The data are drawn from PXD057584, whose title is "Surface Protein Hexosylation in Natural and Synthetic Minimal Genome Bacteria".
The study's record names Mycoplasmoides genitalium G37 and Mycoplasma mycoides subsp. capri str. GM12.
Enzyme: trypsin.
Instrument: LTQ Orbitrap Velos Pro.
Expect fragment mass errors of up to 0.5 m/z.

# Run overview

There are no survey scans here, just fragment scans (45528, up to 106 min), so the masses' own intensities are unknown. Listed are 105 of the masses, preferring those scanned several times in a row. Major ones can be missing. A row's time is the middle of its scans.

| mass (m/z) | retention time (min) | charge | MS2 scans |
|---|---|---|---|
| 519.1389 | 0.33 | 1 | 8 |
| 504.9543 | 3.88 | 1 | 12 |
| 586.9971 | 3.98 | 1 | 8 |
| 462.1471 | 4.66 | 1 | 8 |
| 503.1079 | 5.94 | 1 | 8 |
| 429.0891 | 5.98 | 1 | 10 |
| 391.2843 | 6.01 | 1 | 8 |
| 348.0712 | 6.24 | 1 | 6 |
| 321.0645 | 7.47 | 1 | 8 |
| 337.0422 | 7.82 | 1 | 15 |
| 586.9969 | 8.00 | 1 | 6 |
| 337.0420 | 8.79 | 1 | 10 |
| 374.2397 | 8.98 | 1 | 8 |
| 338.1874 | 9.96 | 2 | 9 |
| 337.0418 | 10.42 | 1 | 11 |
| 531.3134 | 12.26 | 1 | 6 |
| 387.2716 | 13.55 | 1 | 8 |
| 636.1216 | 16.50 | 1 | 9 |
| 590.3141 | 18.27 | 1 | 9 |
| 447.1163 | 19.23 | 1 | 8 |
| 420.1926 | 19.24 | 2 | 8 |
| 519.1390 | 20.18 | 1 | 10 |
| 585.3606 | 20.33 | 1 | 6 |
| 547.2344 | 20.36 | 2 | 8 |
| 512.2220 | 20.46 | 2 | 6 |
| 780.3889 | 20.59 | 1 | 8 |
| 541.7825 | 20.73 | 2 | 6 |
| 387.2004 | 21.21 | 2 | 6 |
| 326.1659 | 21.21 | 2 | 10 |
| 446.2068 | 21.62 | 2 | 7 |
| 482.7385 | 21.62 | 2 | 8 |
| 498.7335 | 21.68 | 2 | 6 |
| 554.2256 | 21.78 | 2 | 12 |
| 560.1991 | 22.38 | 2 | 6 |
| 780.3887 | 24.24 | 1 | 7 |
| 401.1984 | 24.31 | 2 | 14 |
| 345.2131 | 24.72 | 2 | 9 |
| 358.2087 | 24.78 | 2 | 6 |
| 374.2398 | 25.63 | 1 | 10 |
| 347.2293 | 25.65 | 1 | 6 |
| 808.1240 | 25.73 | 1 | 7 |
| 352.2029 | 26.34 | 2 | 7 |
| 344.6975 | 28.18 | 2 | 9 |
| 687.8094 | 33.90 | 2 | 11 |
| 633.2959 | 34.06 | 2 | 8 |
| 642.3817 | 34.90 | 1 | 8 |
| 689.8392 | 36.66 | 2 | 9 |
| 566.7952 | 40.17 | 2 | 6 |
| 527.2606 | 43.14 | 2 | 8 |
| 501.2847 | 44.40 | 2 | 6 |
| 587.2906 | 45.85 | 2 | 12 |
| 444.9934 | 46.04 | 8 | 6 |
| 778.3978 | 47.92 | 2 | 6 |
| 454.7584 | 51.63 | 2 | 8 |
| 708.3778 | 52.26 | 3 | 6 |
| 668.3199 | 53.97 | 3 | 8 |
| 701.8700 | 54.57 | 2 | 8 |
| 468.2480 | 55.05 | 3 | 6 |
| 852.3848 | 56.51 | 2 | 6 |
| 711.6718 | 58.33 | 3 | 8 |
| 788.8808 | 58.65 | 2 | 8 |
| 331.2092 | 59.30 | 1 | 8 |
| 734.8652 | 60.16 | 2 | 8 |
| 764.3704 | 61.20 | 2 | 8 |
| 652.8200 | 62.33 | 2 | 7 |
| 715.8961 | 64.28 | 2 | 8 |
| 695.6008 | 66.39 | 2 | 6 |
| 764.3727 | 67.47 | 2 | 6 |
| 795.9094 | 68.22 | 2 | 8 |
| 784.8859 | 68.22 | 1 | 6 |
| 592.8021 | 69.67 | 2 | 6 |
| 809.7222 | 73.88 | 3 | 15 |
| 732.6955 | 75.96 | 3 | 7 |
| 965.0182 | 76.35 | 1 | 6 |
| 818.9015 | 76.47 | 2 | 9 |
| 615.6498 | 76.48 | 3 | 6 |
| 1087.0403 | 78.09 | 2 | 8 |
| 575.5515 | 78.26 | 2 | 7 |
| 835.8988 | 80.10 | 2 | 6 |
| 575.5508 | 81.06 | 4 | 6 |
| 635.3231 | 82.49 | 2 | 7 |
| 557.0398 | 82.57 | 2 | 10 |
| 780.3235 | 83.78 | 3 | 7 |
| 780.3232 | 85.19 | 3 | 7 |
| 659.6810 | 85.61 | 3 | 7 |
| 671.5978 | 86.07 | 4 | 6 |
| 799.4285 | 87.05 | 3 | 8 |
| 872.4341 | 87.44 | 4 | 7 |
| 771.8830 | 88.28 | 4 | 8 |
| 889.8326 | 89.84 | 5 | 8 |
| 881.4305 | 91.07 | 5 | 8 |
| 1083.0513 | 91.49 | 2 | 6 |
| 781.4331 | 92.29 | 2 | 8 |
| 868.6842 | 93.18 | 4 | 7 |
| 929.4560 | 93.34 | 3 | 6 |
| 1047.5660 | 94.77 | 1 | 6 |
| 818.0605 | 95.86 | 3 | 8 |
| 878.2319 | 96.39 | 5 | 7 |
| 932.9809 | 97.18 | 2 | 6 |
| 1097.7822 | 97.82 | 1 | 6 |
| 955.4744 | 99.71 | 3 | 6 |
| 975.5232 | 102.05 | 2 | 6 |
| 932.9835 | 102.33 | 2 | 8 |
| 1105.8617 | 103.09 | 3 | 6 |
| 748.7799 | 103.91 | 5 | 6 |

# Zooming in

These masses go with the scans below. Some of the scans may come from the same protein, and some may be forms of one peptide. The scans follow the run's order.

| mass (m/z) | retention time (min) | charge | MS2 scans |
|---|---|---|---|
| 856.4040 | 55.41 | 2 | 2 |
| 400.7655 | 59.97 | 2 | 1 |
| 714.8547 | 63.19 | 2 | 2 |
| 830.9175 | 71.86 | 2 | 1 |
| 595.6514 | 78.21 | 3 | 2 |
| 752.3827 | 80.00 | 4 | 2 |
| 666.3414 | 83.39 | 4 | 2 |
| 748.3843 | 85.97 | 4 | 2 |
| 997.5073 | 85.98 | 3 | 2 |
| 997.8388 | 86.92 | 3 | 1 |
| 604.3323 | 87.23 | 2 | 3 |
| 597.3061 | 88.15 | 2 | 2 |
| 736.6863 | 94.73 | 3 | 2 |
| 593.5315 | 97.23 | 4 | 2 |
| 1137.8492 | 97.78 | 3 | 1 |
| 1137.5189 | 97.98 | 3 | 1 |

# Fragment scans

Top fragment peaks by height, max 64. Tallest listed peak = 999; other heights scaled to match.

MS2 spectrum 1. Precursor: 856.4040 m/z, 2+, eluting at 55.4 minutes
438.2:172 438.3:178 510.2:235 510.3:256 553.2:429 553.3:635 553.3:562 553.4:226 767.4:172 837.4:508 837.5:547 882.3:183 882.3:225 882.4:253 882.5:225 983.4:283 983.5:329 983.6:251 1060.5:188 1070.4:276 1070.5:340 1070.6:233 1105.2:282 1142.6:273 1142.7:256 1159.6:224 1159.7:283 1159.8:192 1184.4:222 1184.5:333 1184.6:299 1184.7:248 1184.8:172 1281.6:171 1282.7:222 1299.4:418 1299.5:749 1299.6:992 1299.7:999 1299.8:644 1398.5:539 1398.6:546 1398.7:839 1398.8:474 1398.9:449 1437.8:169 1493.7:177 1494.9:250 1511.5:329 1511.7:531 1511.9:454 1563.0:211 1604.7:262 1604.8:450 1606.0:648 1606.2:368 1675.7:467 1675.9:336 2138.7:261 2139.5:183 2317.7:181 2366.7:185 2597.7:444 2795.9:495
Ranking:
#1 SLIVDNSTDDVDYQK (0.99)
From: lipoate--protein ligase (lplA, Q6MTY1, Mycoplasma mycoides)
Fragment matches: 438.3 y3, 553.3 y4, 767.4 y6, 882.4 y7, 983.5 y8, 1070.5 y9, 1184.5 y10, 1299.7 y11, 1398.7 y12, 1511.7 y13, 1060.5 b10, 1159.7 b11, 1437.8 b13, 1281.6 y11-H2O, 1282.7 y11-NH3, 1493.7 y13-H2O, 1494.9 y13-NH3, 510.3 b5-H2O, 1142.6 b11-NH3

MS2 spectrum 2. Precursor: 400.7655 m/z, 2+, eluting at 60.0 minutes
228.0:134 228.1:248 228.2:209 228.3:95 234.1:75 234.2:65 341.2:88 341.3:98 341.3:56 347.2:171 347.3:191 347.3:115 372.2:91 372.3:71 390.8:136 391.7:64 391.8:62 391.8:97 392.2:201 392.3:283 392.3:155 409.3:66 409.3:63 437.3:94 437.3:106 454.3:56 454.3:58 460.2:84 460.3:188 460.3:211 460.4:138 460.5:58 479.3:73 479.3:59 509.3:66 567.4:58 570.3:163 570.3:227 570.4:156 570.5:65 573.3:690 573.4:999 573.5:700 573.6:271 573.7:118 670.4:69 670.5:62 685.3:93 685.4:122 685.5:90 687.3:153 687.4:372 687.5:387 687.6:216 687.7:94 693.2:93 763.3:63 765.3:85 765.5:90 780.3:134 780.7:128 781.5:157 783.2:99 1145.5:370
Ranking:
#1 INLLISK (0.85)
#2 another sequence or form (0.15)
From: lipoate--protein ligase (lplA, Q6MTY1, Mycoplasma mycoides)
Fragment matches: 234.1 y2, 347.3 y3, 460.3 y4, 573.4 y5, 687.5 y6, 228.1 b2, 341.3 b3, 454.3 b4, 567.4 b5, 670.4 y6-NH3, 437.3 b4-NH3

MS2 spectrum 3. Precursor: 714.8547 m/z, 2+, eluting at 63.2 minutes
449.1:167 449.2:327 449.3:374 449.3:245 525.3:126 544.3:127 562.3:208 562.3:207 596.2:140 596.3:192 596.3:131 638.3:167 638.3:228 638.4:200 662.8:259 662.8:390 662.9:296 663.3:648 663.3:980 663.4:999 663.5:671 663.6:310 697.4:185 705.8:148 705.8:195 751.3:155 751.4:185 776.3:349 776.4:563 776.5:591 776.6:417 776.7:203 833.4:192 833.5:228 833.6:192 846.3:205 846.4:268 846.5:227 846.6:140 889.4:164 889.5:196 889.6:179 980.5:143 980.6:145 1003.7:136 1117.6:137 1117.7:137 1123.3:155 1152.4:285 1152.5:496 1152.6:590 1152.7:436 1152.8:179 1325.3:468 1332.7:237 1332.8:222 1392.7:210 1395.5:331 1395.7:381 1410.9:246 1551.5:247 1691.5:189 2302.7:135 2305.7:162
Ranking:
#1 IYGDFLGTQGTEK (0.90)
From: lipoate--protein ligase (lplA, Q6MTY1, Mycoplasma mycoides)
Fragment matches: 562.3 y5, 663.4 y6, 833.5 y8, 980.6 y9, 1152.6 y11, 449.3 b4, 596.3 b5, 544.3 y5-H2O, 705.8 p-H2O 2+

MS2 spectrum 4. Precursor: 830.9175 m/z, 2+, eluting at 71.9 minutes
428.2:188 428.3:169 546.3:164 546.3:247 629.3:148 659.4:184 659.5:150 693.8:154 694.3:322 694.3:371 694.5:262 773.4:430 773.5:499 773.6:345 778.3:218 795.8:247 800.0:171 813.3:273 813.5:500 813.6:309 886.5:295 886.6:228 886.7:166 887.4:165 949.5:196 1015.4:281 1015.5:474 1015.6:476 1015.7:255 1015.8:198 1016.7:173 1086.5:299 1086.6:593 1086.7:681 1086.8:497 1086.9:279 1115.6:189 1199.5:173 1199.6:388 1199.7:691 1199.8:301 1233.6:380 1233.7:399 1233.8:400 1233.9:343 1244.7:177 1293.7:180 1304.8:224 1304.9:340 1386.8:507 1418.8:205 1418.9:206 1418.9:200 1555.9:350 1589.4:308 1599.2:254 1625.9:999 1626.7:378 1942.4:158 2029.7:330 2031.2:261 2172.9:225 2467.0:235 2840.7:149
Ranking:
#1 NQNAFAEINLEAAQK (0.99)
From: lipoate--protein ligase (lplA, Q6MTY1, Mycoplasma mycoides)
Fragment matches: 546.3 y5, 659.4 y6, 773.5 y7, 886.5 y8, 1015.6 y9, 1086.7 y10, 1233.8 y11, 1304.9 y12, 1418.9 y13, 428.2 b4, 1115.6 b10, 1244.7 b11, 1386.8 b13, 629.3 b6-NH3

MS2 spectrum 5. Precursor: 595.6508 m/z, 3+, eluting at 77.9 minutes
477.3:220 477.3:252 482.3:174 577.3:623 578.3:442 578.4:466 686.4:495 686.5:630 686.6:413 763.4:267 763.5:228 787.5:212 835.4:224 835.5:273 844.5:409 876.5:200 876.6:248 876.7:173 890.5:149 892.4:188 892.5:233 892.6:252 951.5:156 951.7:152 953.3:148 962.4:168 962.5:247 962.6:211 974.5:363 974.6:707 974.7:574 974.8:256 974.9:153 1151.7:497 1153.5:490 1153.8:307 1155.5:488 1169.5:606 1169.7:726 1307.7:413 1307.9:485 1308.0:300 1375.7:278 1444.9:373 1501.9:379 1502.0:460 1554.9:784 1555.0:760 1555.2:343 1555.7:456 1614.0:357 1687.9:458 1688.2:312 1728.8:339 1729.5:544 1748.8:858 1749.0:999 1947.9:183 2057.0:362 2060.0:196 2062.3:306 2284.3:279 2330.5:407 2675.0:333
Ranking:
#1 PGEGHNLQEHSVVLIR (0.35)
#2 another sequence or form (0.65)
From: Small ribosomal subunit protein uS12 (rpsL, Q8VMU2, Mycoplasma mycoides), if the peptide is right
Fragment matches: 686.5 y6, 477.3 y8 2+, 1307.9 y11, 1444.9 y12, 1502.0 y13, 1687.9 y15, 844.5 y15 2+, 962.5 b9, 835.5 y15-H2O 2+

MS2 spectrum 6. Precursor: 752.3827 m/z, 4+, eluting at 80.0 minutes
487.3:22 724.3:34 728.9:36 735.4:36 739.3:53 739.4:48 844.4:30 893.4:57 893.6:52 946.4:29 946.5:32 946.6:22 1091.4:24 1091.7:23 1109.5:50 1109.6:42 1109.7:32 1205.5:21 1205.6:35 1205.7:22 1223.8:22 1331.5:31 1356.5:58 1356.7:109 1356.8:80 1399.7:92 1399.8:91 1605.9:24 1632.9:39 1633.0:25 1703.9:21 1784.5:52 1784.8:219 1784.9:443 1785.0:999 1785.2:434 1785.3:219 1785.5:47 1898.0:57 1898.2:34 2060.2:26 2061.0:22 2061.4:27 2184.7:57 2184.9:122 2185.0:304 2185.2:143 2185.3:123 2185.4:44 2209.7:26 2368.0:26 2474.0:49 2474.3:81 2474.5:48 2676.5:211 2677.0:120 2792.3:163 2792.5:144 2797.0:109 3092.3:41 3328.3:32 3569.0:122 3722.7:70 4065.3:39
Ranking:
#1 LTNGM[+15.9949]EVNAYIPGEGHNLQEHSVVLIR (0.60)
#2 another sequence or form (0.40)
From: Small ribosomal subunit protein uS12 (rpsL, Q8VMU2, Mycoplasma mycoides), if the peptide is right
Fragment matches: 844.4 y15 2+, 1785.0 y16, 1898.0 y17, 2474.3 y22, 2792.3 y25, 946.5 b9, 1109.5 b10, 1091.4 b10-H2O, 1205.6 b11-NH3

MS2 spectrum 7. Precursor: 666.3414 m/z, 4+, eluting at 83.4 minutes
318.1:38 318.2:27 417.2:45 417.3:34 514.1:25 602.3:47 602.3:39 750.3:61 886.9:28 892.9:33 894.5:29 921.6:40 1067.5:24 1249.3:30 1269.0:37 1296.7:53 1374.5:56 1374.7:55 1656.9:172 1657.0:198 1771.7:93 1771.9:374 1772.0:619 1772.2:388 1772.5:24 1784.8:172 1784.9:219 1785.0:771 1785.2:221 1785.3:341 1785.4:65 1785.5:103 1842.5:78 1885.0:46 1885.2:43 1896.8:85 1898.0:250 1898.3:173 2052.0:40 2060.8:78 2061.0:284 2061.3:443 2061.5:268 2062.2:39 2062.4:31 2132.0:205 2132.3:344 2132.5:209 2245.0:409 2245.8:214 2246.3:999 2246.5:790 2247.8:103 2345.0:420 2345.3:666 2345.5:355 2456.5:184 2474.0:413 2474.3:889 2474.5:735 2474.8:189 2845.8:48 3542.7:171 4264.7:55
Ranking:
#1 GMEVNAYIPGEGHNLQEHSVVLIR (0.50)
#2 another sequence or form (0.50)
From: Small ribosomal subunit protein uS12 (rpsL, Q8VMU2, Mycoplasma mycoides), if the peptide is right
Fragment matches: 1785.0 y16, 892.9 y16 2+, 1898.0 y17, 2061.3 y18, 2132.3 y19, 2246.3 y20, 2345.3 y21, 2474.3 y22, 318.1 b3, 417.2 b4, 602.3 b6, 2456.5 y22-H2O, 514.1 b5-NH3

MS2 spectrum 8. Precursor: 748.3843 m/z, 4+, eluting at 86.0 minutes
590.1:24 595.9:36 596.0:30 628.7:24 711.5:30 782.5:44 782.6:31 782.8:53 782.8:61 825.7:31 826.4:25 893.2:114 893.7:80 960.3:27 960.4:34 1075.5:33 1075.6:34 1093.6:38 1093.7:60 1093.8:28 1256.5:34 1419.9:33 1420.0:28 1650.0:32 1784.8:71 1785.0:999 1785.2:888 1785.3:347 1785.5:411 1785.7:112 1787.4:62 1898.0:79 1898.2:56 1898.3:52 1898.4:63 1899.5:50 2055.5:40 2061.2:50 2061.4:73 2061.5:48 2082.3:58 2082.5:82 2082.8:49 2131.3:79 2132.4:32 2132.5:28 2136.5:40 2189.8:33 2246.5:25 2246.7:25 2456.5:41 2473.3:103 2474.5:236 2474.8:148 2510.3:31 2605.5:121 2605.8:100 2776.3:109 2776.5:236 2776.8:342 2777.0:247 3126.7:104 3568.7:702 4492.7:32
Ranking:
#1 LTNGMEVNAYIPGEGHNLQEHSVVLIR (0.90)
From: Small ribosomal subunit protein uS12 (rpsL, Q8VMU2, Mycoplasma mycoides)
Fragment matches: 1785.0 y16, 893.2 y16 2+, 595.9 y16 3+, 1898.0 y17, 2061.4 y18, 2132.5 y19, 2246.5 y20, 782.8 y21 3+, 2474.5 y22, 2605.5 y23, 2776.8 y25, 960.3 y26 3+, 1093.7 b10, 2456.5 y22-H2O, 628.7 b6-H2O, 2473.3 b23-H2O

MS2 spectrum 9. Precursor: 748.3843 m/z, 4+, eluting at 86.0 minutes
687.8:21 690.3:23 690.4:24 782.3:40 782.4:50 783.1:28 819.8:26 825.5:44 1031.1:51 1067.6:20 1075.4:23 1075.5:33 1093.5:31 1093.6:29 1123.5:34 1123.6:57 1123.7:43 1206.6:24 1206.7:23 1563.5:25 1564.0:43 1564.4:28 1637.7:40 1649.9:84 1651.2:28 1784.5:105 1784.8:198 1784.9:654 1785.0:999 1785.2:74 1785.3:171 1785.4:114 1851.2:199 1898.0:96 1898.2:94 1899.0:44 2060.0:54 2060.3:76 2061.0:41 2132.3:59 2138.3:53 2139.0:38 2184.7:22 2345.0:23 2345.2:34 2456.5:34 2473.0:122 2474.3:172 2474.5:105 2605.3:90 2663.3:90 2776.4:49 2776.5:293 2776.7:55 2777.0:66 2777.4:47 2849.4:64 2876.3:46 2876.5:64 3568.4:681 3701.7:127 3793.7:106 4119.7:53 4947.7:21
Same precursor as scan 8 and at about the same time. Recurring here: that scan's b10, y16, y17, y19, y22, y23 and y25.
Ranking:
#1 LTNGMEVNAYIPGEGHNLQEHSVVLIR (0.90)
From: Small ribosomal subunit protein uS12 (rpsL, Q8VMU2, Mycoplasma mycoides)
Fragment matches: 1785.0 y16, 1898.0 y17, 1031.1 y18 2+, 687.8 y18 3+, 2132.3 y19, 1123.6 y20 2+, 2345.2 y21, 2474.3 y22, 2605.3 y23, 2776.5 y25, 1093.5 b10, 1206.6 b11, 2473.0 b23-H2O

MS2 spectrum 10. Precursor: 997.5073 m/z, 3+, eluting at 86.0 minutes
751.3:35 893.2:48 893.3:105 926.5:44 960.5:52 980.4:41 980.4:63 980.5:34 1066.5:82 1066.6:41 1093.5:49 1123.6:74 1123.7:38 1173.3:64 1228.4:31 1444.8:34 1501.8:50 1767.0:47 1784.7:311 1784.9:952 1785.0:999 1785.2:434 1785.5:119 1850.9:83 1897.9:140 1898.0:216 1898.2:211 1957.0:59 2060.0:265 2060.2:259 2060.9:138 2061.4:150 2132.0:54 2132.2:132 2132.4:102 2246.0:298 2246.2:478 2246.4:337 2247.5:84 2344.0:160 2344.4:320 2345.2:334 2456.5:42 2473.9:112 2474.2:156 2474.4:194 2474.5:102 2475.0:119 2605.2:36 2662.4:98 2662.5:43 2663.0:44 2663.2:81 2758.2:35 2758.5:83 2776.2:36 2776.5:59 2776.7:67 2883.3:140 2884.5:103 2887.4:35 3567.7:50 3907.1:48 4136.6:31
Same neutral mass as scan 8, at another charge and at about the same time. The peaks in common include that scan's y16, y16 2+, y17, y19, y20, y22, y23 and y25.
Ranking:
#1 LTNGMEVNAYIPGEGHNLQEHSVVLIR (0.90)
From: Small ribosomal subunit protein uS12 (rpsL, Q8VMU2, Mycoplasma mycoides)
Fragment matches: 1444.8 y12, 1501.8 y13, 751.3 y13 2+, 1785.0 y16, 893.3 y16 2+, 1898.0 y17, 2132.2 y19, 1066.5 y19 2+, 2246.2 y20, 1123.6 y20 2+, 1173.3 y21 2+, 2474.4 y22, 2605.2 y23, 2662.4 y24, 2776.5 y25, 926.5 y25 3+, 1093.5 b10, 1767.0 y16-H2O

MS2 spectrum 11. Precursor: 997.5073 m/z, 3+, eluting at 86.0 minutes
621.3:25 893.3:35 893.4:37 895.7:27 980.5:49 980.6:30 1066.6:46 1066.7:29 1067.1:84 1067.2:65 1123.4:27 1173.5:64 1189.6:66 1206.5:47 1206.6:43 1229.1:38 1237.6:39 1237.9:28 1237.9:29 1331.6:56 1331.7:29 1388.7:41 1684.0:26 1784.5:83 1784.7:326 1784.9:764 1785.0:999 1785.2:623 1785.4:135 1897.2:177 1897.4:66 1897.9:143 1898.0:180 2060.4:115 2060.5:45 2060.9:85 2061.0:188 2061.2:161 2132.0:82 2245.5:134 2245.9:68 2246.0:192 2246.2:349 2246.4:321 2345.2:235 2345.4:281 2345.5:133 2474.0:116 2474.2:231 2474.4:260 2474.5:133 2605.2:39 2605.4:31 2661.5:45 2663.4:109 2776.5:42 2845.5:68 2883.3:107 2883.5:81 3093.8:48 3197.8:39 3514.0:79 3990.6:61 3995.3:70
Same precursor as scan 10 and at about the same time. Shared peaks include that scan's y17, y19, y19 2+, y20, y21 2+, y22, y23 and y25.
Ranking:
#1 LTNGMEVNAYIPGEGHNLQEHSVVLIR (0.90)
From: Small ribosomal subunit protein uS12 (rpsL, Q8VMU2, Mycoplasma mycoides)
Fragment matches: 1785.0 y16, 893.4 y16 2+, 1897.9 y17, 2061.0 y18, 2132.0 y19, 1066.6 y19 2+, 2246.2 y20, 2345.4 y21, 1173.5 y21 2+, 2474.4 y22, 1237.9 y22 2+, 2605.2 y23, 1331.6 y24 2+, 2776.5 y25, 1388.7 y25 2+, 1206.5 b11, 1684.0 b16, 1189.6 b11-NH3

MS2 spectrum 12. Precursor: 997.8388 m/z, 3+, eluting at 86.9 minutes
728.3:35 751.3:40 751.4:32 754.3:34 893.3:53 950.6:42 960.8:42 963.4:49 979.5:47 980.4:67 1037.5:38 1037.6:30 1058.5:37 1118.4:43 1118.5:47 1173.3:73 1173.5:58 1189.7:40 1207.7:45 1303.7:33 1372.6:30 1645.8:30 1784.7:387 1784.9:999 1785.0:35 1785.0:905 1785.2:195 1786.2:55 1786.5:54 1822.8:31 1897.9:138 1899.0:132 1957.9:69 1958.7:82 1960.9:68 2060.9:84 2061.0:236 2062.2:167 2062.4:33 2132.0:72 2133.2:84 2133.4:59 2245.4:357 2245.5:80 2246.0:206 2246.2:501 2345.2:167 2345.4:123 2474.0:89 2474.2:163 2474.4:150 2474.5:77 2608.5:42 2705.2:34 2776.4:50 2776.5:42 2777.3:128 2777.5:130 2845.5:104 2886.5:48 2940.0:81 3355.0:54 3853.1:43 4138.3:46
Ranking:
#1 LTN[+0.9840]GMEVNAYIPGEGHNLQEHSVVLIR (0.50)
#2 LTNGMEVN[+0.9840]AYIPGEGHNLQEHSVVLIR (0.10)
#3 another sequence or form (0.40)
Same sequence; the site is what is uncertain.
From: Small ribosomal subunit protein uS12 (rpsL, Q8VMU2, Mycoplasma mycoides), if the peptide is right
Fragment matches for the first candidate: 751.3 y13 2+, 1784.9 y16, 893.3 y16 2+, 1897.9 y17, 2061.0 y18, 2132.0 y19, 2246.0 y20, 2345.2 y21, 1173.3 y21 2+, 2474.2 y22, 2777.5 y25, 1207.7 b11, 728.3 b7-H2O, 1189.7 b11-H2O, 1899.0 y17 isotope, 2062.2 y18 isotope, 2133.2 y19 isotope

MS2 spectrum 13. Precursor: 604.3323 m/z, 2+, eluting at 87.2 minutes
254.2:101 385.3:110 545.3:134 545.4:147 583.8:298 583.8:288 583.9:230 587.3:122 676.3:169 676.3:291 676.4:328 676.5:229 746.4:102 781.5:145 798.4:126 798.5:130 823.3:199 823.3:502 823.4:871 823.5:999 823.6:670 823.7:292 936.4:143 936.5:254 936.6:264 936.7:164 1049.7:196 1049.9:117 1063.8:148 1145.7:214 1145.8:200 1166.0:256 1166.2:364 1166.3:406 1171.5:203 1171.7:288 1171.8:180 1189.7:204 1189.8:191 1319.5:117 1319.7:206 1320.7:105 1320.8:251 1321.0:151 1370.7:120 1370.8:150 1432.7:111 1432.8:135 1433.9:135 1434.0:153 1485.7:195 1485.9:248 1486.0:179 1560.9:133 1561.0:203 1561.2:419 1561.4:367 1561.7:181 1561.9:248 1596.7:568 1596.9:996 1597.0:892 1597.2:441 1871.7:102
Ranking:
#1 GTLLFDVDLSK (0.80)
#2 another sequence or form (0.20)
From: lipoate--protein ligase (lplA, Q6MTY1, Mycoplasma mycoides), if the peptide is right
Fragment matches: 676.4 y6, 823.5 y7, 936.6 y8, 1049.7 y9, 385.3 b4, 746.4 b7, 254.2 b3-H2O

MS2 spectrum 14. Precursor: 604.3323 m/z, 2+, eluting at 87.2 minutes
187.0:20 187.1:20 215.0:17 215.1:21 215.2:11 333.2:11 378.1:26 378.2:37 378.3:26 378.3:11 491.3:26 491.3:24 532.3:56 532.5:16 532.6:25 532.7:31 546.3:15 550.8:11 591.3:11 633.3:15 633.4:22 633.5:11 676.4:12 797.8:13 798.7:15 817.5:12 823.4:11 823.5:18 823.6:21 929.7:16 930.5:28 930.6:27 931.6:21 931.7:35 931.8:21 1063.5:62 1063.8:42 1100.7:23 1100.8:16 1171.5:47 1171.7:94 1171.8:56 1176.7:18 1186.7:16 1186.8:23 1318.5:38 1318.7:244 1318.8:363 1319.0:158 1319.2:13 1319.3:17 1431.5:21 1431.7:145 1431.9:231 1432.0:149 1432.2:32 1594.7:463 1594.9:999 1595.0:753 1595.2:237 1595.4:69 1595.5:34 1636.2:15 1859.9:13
Ranking: no peptide assigned

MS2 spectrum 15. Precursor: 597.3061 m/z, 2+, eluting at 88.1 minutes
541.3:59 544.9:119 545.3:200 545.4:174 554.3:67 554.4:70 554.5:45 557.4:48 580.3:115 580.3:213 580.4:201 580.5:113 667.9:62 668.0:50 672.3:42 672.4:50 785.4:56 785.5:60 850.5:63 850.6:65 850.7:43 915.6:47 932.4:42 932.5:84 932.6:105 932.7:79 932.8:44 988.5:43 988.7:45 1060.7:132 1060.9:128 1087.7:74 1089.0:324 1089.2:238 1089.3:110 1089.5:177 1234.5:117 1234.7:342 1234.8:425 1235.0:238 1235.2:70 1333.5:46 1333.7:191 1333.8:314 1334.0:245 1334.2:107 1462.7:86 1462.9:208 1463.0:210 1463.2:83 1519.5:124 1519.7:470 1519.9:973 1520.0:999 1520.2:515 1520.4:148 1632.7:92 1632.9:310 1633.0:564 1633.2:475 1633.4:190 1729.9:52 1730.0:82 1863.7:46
Ranking:
#1 DDITNLLFKD (0.65)
#2 another sequence or form (0.35)
From: lipoate--protein ligase (lplA, Q6MTY1, Mycoplasma mycoides), if the peptide is right
Fragment matches: 850.6 y7, 672.4 b6, 785.5 b7, 932.6 b8, 1060.7 b9, 541.3 b5-H2O, 915.6 b8-NH3

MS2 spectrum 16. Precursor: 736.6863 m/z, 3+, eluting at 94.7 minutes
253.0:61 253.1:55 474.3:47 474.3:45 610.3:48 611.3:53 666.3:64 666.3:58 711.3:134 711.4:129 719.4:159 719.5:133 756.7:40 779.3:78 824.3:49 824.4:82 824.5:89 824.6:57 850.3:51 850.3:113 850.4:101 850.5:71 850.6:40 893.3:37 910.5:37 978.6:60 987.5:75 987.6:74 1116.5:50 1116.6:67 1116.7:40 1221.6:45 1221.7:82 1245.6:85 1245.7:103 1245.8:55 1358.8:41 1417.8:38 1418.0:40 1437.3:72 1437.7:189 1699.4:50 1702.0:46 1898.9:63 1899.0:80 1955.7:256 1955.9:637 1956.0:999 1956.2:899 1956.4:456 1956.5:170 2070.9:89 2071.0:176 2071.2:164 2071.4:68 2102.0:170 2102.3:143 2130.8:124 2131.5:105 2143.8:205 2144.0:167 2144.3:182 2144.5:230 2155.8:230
Ranking:
#1 HDPAMNLAIEEYLTYHYK (0.99)
From: lipoate--protein ligase (lplA, Q6MTY1, Mycoplasma mycoides)
Fragment matches: 610.3 y4, 711.3 y5, 824.5 y6, 987.5 y7, 1116.6 y8, 1245.7 y9, 1358.8 y10, 1956.0 y16, 978.6 y16 2+, 2071.0 y17, 253.0 b2, 666.3 b6, 779.3 b7, 850.3 b8, 1221.7 b11, 611.3 b11 2+, 1899.0 b16

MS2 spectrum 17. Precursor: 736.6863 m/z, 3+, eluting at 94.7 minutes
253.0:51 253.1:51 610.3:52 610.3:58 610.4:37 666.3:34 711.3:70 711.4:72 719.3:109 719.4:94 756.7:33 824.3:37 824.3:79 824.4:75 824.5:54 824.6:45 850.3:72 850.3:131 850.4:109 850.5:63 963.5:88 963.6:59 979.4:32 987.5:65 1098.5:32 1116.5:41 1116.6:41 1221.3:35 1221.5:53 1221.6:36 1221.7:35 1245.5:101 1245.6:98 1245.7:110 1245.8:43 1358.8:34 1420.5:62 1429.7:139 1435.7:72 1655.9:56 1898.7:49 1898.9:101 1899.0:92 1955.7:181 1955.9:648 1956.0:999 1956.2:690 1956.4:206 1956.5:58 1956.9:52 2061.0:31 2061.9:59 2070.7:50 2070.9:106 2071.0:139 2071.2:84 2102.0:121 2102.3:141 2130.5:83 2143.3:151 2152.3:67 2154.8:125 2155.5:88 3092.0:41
Same precursor as scan 16 and at about the same time. The peaks in common include scan 16's y5, y6, y7, y8, y9, y10, y16 and y17.
Ranking:
#1 HDPAMNLAIEEYLTYHYK (0.99)
From: lipoate--protein ligase (lplA, Q6MTY1, Mycoplasma mycoides)
Fragment matches: 610.3 y4, 711.4 y5, 824.3 y6, 987.5 y7, 1116.6 y8, 1245.7 y9, 1358.8 y10, 1429.7 y11, 1956.0 y16, 2071.0 y17, 253.0 b2, 666.3 b6, 850.3 b8, 963.5 b9, 1221.5 b11, 1898.9 b16, 2061.9 b17, 1098.5 y8-H2O

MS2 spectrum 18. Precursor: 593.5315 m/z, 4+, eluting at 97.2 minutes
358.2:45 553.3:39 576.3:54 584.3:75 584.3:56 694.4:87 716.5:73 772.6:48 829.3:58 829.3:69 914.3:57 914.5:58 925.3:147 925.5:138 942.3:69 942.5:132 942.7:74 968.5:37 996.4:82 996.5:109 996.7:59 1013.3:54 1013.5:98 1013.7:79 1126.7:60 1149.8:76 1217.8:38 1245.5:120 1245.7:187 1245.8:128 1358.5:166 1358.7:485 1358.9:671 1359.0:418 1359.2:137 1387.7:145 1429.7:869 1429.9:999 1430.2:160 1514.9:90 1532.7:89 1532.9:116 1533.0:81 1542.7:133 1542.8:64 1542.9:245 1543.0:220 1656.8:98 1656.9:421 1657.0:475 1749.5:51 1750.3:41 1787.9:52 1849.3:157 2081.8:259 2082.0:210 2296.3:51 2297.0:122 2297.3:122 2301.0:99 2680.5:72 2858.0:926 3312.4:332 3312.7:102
Against scan 16, the neutral mass is about 163.06 Da heavier. Recurring here: scan 16's y9 and y10. Moved by the same mass: that scan's b7 to 942.5 (b8 here), b8 to 1013.5 (b9 here).
Ranking:
#1 YHDPAMNLAIEEYLTYHYK (0.90)
From: lipoate--protein ligase (lplA, Q6MTY1, Mycoplasma mycoides)
Fragment matches: 1245.7 y9, 1358.9 y10, 1429.9 y11, 1542.9 y12, 1657.0 y13, 553.3 y13 3+, 1787.9 y14, 584.3 b5, 358.2 b6 2+, 942.5 b8, 1013.5 b9, 1126.7 b10, 694.4 y5-NH3, 925.3 b8-NH3, 996.5 b9-NH3, 914.5 a8

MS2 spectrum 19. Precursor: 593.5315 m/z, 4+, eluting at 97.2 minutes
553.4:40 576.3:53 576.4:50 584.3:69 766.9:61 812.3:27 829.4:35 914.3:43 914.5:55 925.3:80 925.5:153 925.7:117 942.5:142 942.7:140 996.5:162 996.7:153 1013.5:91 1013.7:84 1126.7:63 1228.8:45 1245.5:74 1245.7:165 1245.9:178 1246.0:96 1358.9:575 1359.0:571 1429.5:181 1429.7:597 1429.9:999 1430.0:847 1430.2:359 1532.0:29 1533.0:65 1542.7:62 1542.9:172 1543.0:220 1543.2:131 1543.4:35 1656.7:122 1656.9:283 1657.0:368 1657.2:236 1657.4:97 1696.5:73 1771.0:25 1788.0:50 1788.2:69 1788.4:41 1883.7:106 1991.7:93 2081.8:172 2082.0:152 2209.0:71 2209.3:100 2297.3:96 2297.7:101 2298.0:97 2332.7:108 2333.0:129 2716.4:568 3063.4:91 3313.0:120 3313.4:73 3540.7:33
Same precursor as scan 18 and at about the same time. Shared peaks include scan 18's b10, y9, y10, y11, y12, y13, y13 3+ and y14.
Ranking:
#1 YHDPAMNLAIEEYLTYHYK (0.90)
From: lipoate--protein ligase (lplA, Q6MTY1, Mycoplasma mycoides)
Fragment matches: 1245.9 y9, 1358.9 y10, 1429.9 y11, 1543.0 y12, 1657.0 y13, 553.4 y13 3+, 1788.2 y14, 584.3 b5, 942.5 b8, 1013.5 b9, 1126.7 b10, 1228.8 y9-NH3, 1771.0 y14-NH3, 812.3 b7-NH3, 925.5 b8-NH3, 996.5 b9-NH3, 914.5 a8

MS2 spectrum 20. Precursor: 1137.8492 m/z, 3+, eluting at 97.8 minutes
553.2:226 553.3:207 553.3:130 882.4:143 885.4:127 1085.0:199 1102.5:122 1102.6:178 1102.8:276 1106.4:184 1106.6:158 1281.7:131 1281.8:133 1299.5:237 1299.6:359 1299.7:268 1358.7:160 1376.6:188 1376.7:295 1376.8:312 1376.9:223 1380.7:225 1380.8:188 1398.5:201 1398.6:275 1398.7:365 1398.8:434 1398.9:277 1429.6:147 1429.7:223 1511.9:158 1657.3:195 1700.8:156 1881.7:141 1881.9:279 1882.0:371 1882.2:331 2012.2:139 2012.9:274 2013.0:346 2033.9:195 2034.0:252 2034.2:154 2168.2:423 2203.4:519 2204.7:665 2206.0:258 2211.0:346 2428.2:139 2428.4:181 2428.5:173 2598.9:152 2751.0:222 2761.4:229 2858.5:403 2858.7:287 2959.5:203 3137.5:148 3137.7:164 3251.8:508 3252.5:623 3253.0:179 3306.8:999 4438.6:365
Ranking:
#1 NTGGGTVYQDLGNVC[+57.0215]YSLIVDNSTDDVDYQK isolated at M+1 (0.90)
From: lipoate--protein ligase (lplA, Q6MTY1, Mycoplasma mycoides)
Fragment matches: 553.2 y4, 882.4 y7, 1299.6 y11, 1398.8 y12, 1511.9 y13, 1106.4 b11, 1376.8 b14, 2013.0 b19, 2428.4 b23, 2858.5 b27, 1429.7 b27 2+, 1281.8 y11-H2O, 1358.7 b14-H2O, 1882.0 b18-H2O

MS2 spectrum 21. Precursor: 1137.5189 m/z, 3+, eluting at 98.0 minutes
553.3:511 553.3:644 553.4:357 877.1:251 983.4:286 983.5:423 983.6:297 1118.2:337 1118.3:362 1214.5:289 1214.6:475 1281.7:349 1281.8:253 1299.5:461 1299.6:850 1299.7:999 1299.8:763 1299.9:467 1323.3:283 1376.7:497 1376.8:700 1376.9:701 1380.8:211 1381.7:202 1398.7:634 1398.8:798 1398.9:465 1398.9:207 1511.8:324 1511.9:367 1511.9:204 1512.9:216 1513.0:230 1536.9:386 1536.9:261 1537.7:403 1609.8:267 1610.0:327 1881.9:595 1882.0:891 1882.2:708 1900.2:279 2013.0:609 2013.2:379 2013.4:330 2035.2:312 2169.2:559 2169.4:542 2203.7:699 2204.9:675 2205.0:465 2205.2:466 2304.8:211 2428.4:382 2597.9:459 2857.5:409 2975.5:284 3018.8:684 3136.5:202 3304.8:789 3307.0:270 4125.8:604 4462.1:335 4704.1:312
Against scan 1, this peptide measures about 1698.74 Da heavier. Recurring here: that scan's y4, y8, y11, y12 and y13. Shifted by that mass: scan 1's b13 to 3136.5 (b29 here).
Ranking:
#1 NTGGGTVYQDLGNVC[+57.0215]YSLIVDNSTDDVDYQK (0.90)
From: lipoate--protein ligase (lplA, Q6MTY1, Mycoplasma mycoides)
Fragment matches: 553.3 y4, 983.5 y8, 1299.7 y11, 1398.8 y12, 1511.9 y13, 2035.2 y17, 1376.9 b14, 1536.9 b15, 1900.2 b18, 2013.0 b19, 2428.4 b23, 1214.6 b23 2+, 3136.5 b29, 1281.7 y11-H2O

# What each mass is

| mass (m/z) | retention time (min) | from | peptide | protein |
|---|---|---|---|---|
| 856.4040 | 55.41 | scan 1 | SLIVDNSTDDVDYQK | lplA |
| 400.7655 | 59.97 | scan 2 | INLLISK | lplA |
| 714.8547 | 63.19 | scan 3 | IYGDFLGTQGTEK | lplA |
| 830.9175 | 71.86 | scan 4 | NQNAFAEINLEAAQK | lplA |
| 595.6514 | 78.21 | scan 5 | PGEGHNLQEHSVVLIR (only a guess) | rpsL, if the peptide is right |
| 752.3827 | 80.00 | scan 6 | LTNGM[+15.9949]EVNAYIPGEGHNLQEHSVVLIR (uncertain) | rpsL, if the peptide is right |
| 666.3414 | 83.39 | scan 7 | GMEVNAYIPGEGHNLQEHSVVLIR (uncertain) | rpsL, if the peptide is right |
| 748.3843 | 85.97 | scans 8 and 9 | LTNGMEVNAYIPGEGHNLQEHSVVLIR | rpsL |
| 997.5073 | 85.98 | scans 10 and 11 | LTNGMEVNAYIPGEGHNLQEHSVVLIR | rpsL |
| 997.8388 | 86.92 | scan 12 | LTN[+0.9840]GMEVNAYIPGEGHNLQEHSVVLIR (only a guess) | rpsL, if the peptide is right |
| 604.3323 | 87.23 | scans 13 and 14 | GTLLFDVDLSK (uncertain) | lplA, if the peptide is right |
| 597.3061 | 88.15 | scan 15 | DDITNLLFKD (uncertain) | lplA, if the peptide is right |
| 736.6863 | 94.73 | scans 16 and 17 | HDPAMNLAIEEYLTYHYK | lplA |
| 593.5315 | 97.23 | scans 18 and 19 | YHDPAMNLAIEEYLTYHYK | lplA |
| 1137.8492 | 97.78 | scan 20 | NTGGGTVYQDLGNVC[+57.0215]YSLIVDNSTDDVDYQK isolated at M+1 | lplA |
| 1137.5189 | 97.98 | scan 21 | NTGGGTVYQDLGNVC[+57.0215]YSLIVDNSTDDVDYQK | lplA |

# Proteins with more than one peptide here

- Scans 1, 2, 3, 4, 16, 17, 18, 19, 20 and 21: 7 peptides of lipoate--protein ligase (lplA, Q6MTY1, Mycoplasma mycoides). These scans cover residues 2-27, 47-61, 70-100 and 278-290 of its 334 residues. Scans 13 and 15 may belong here too.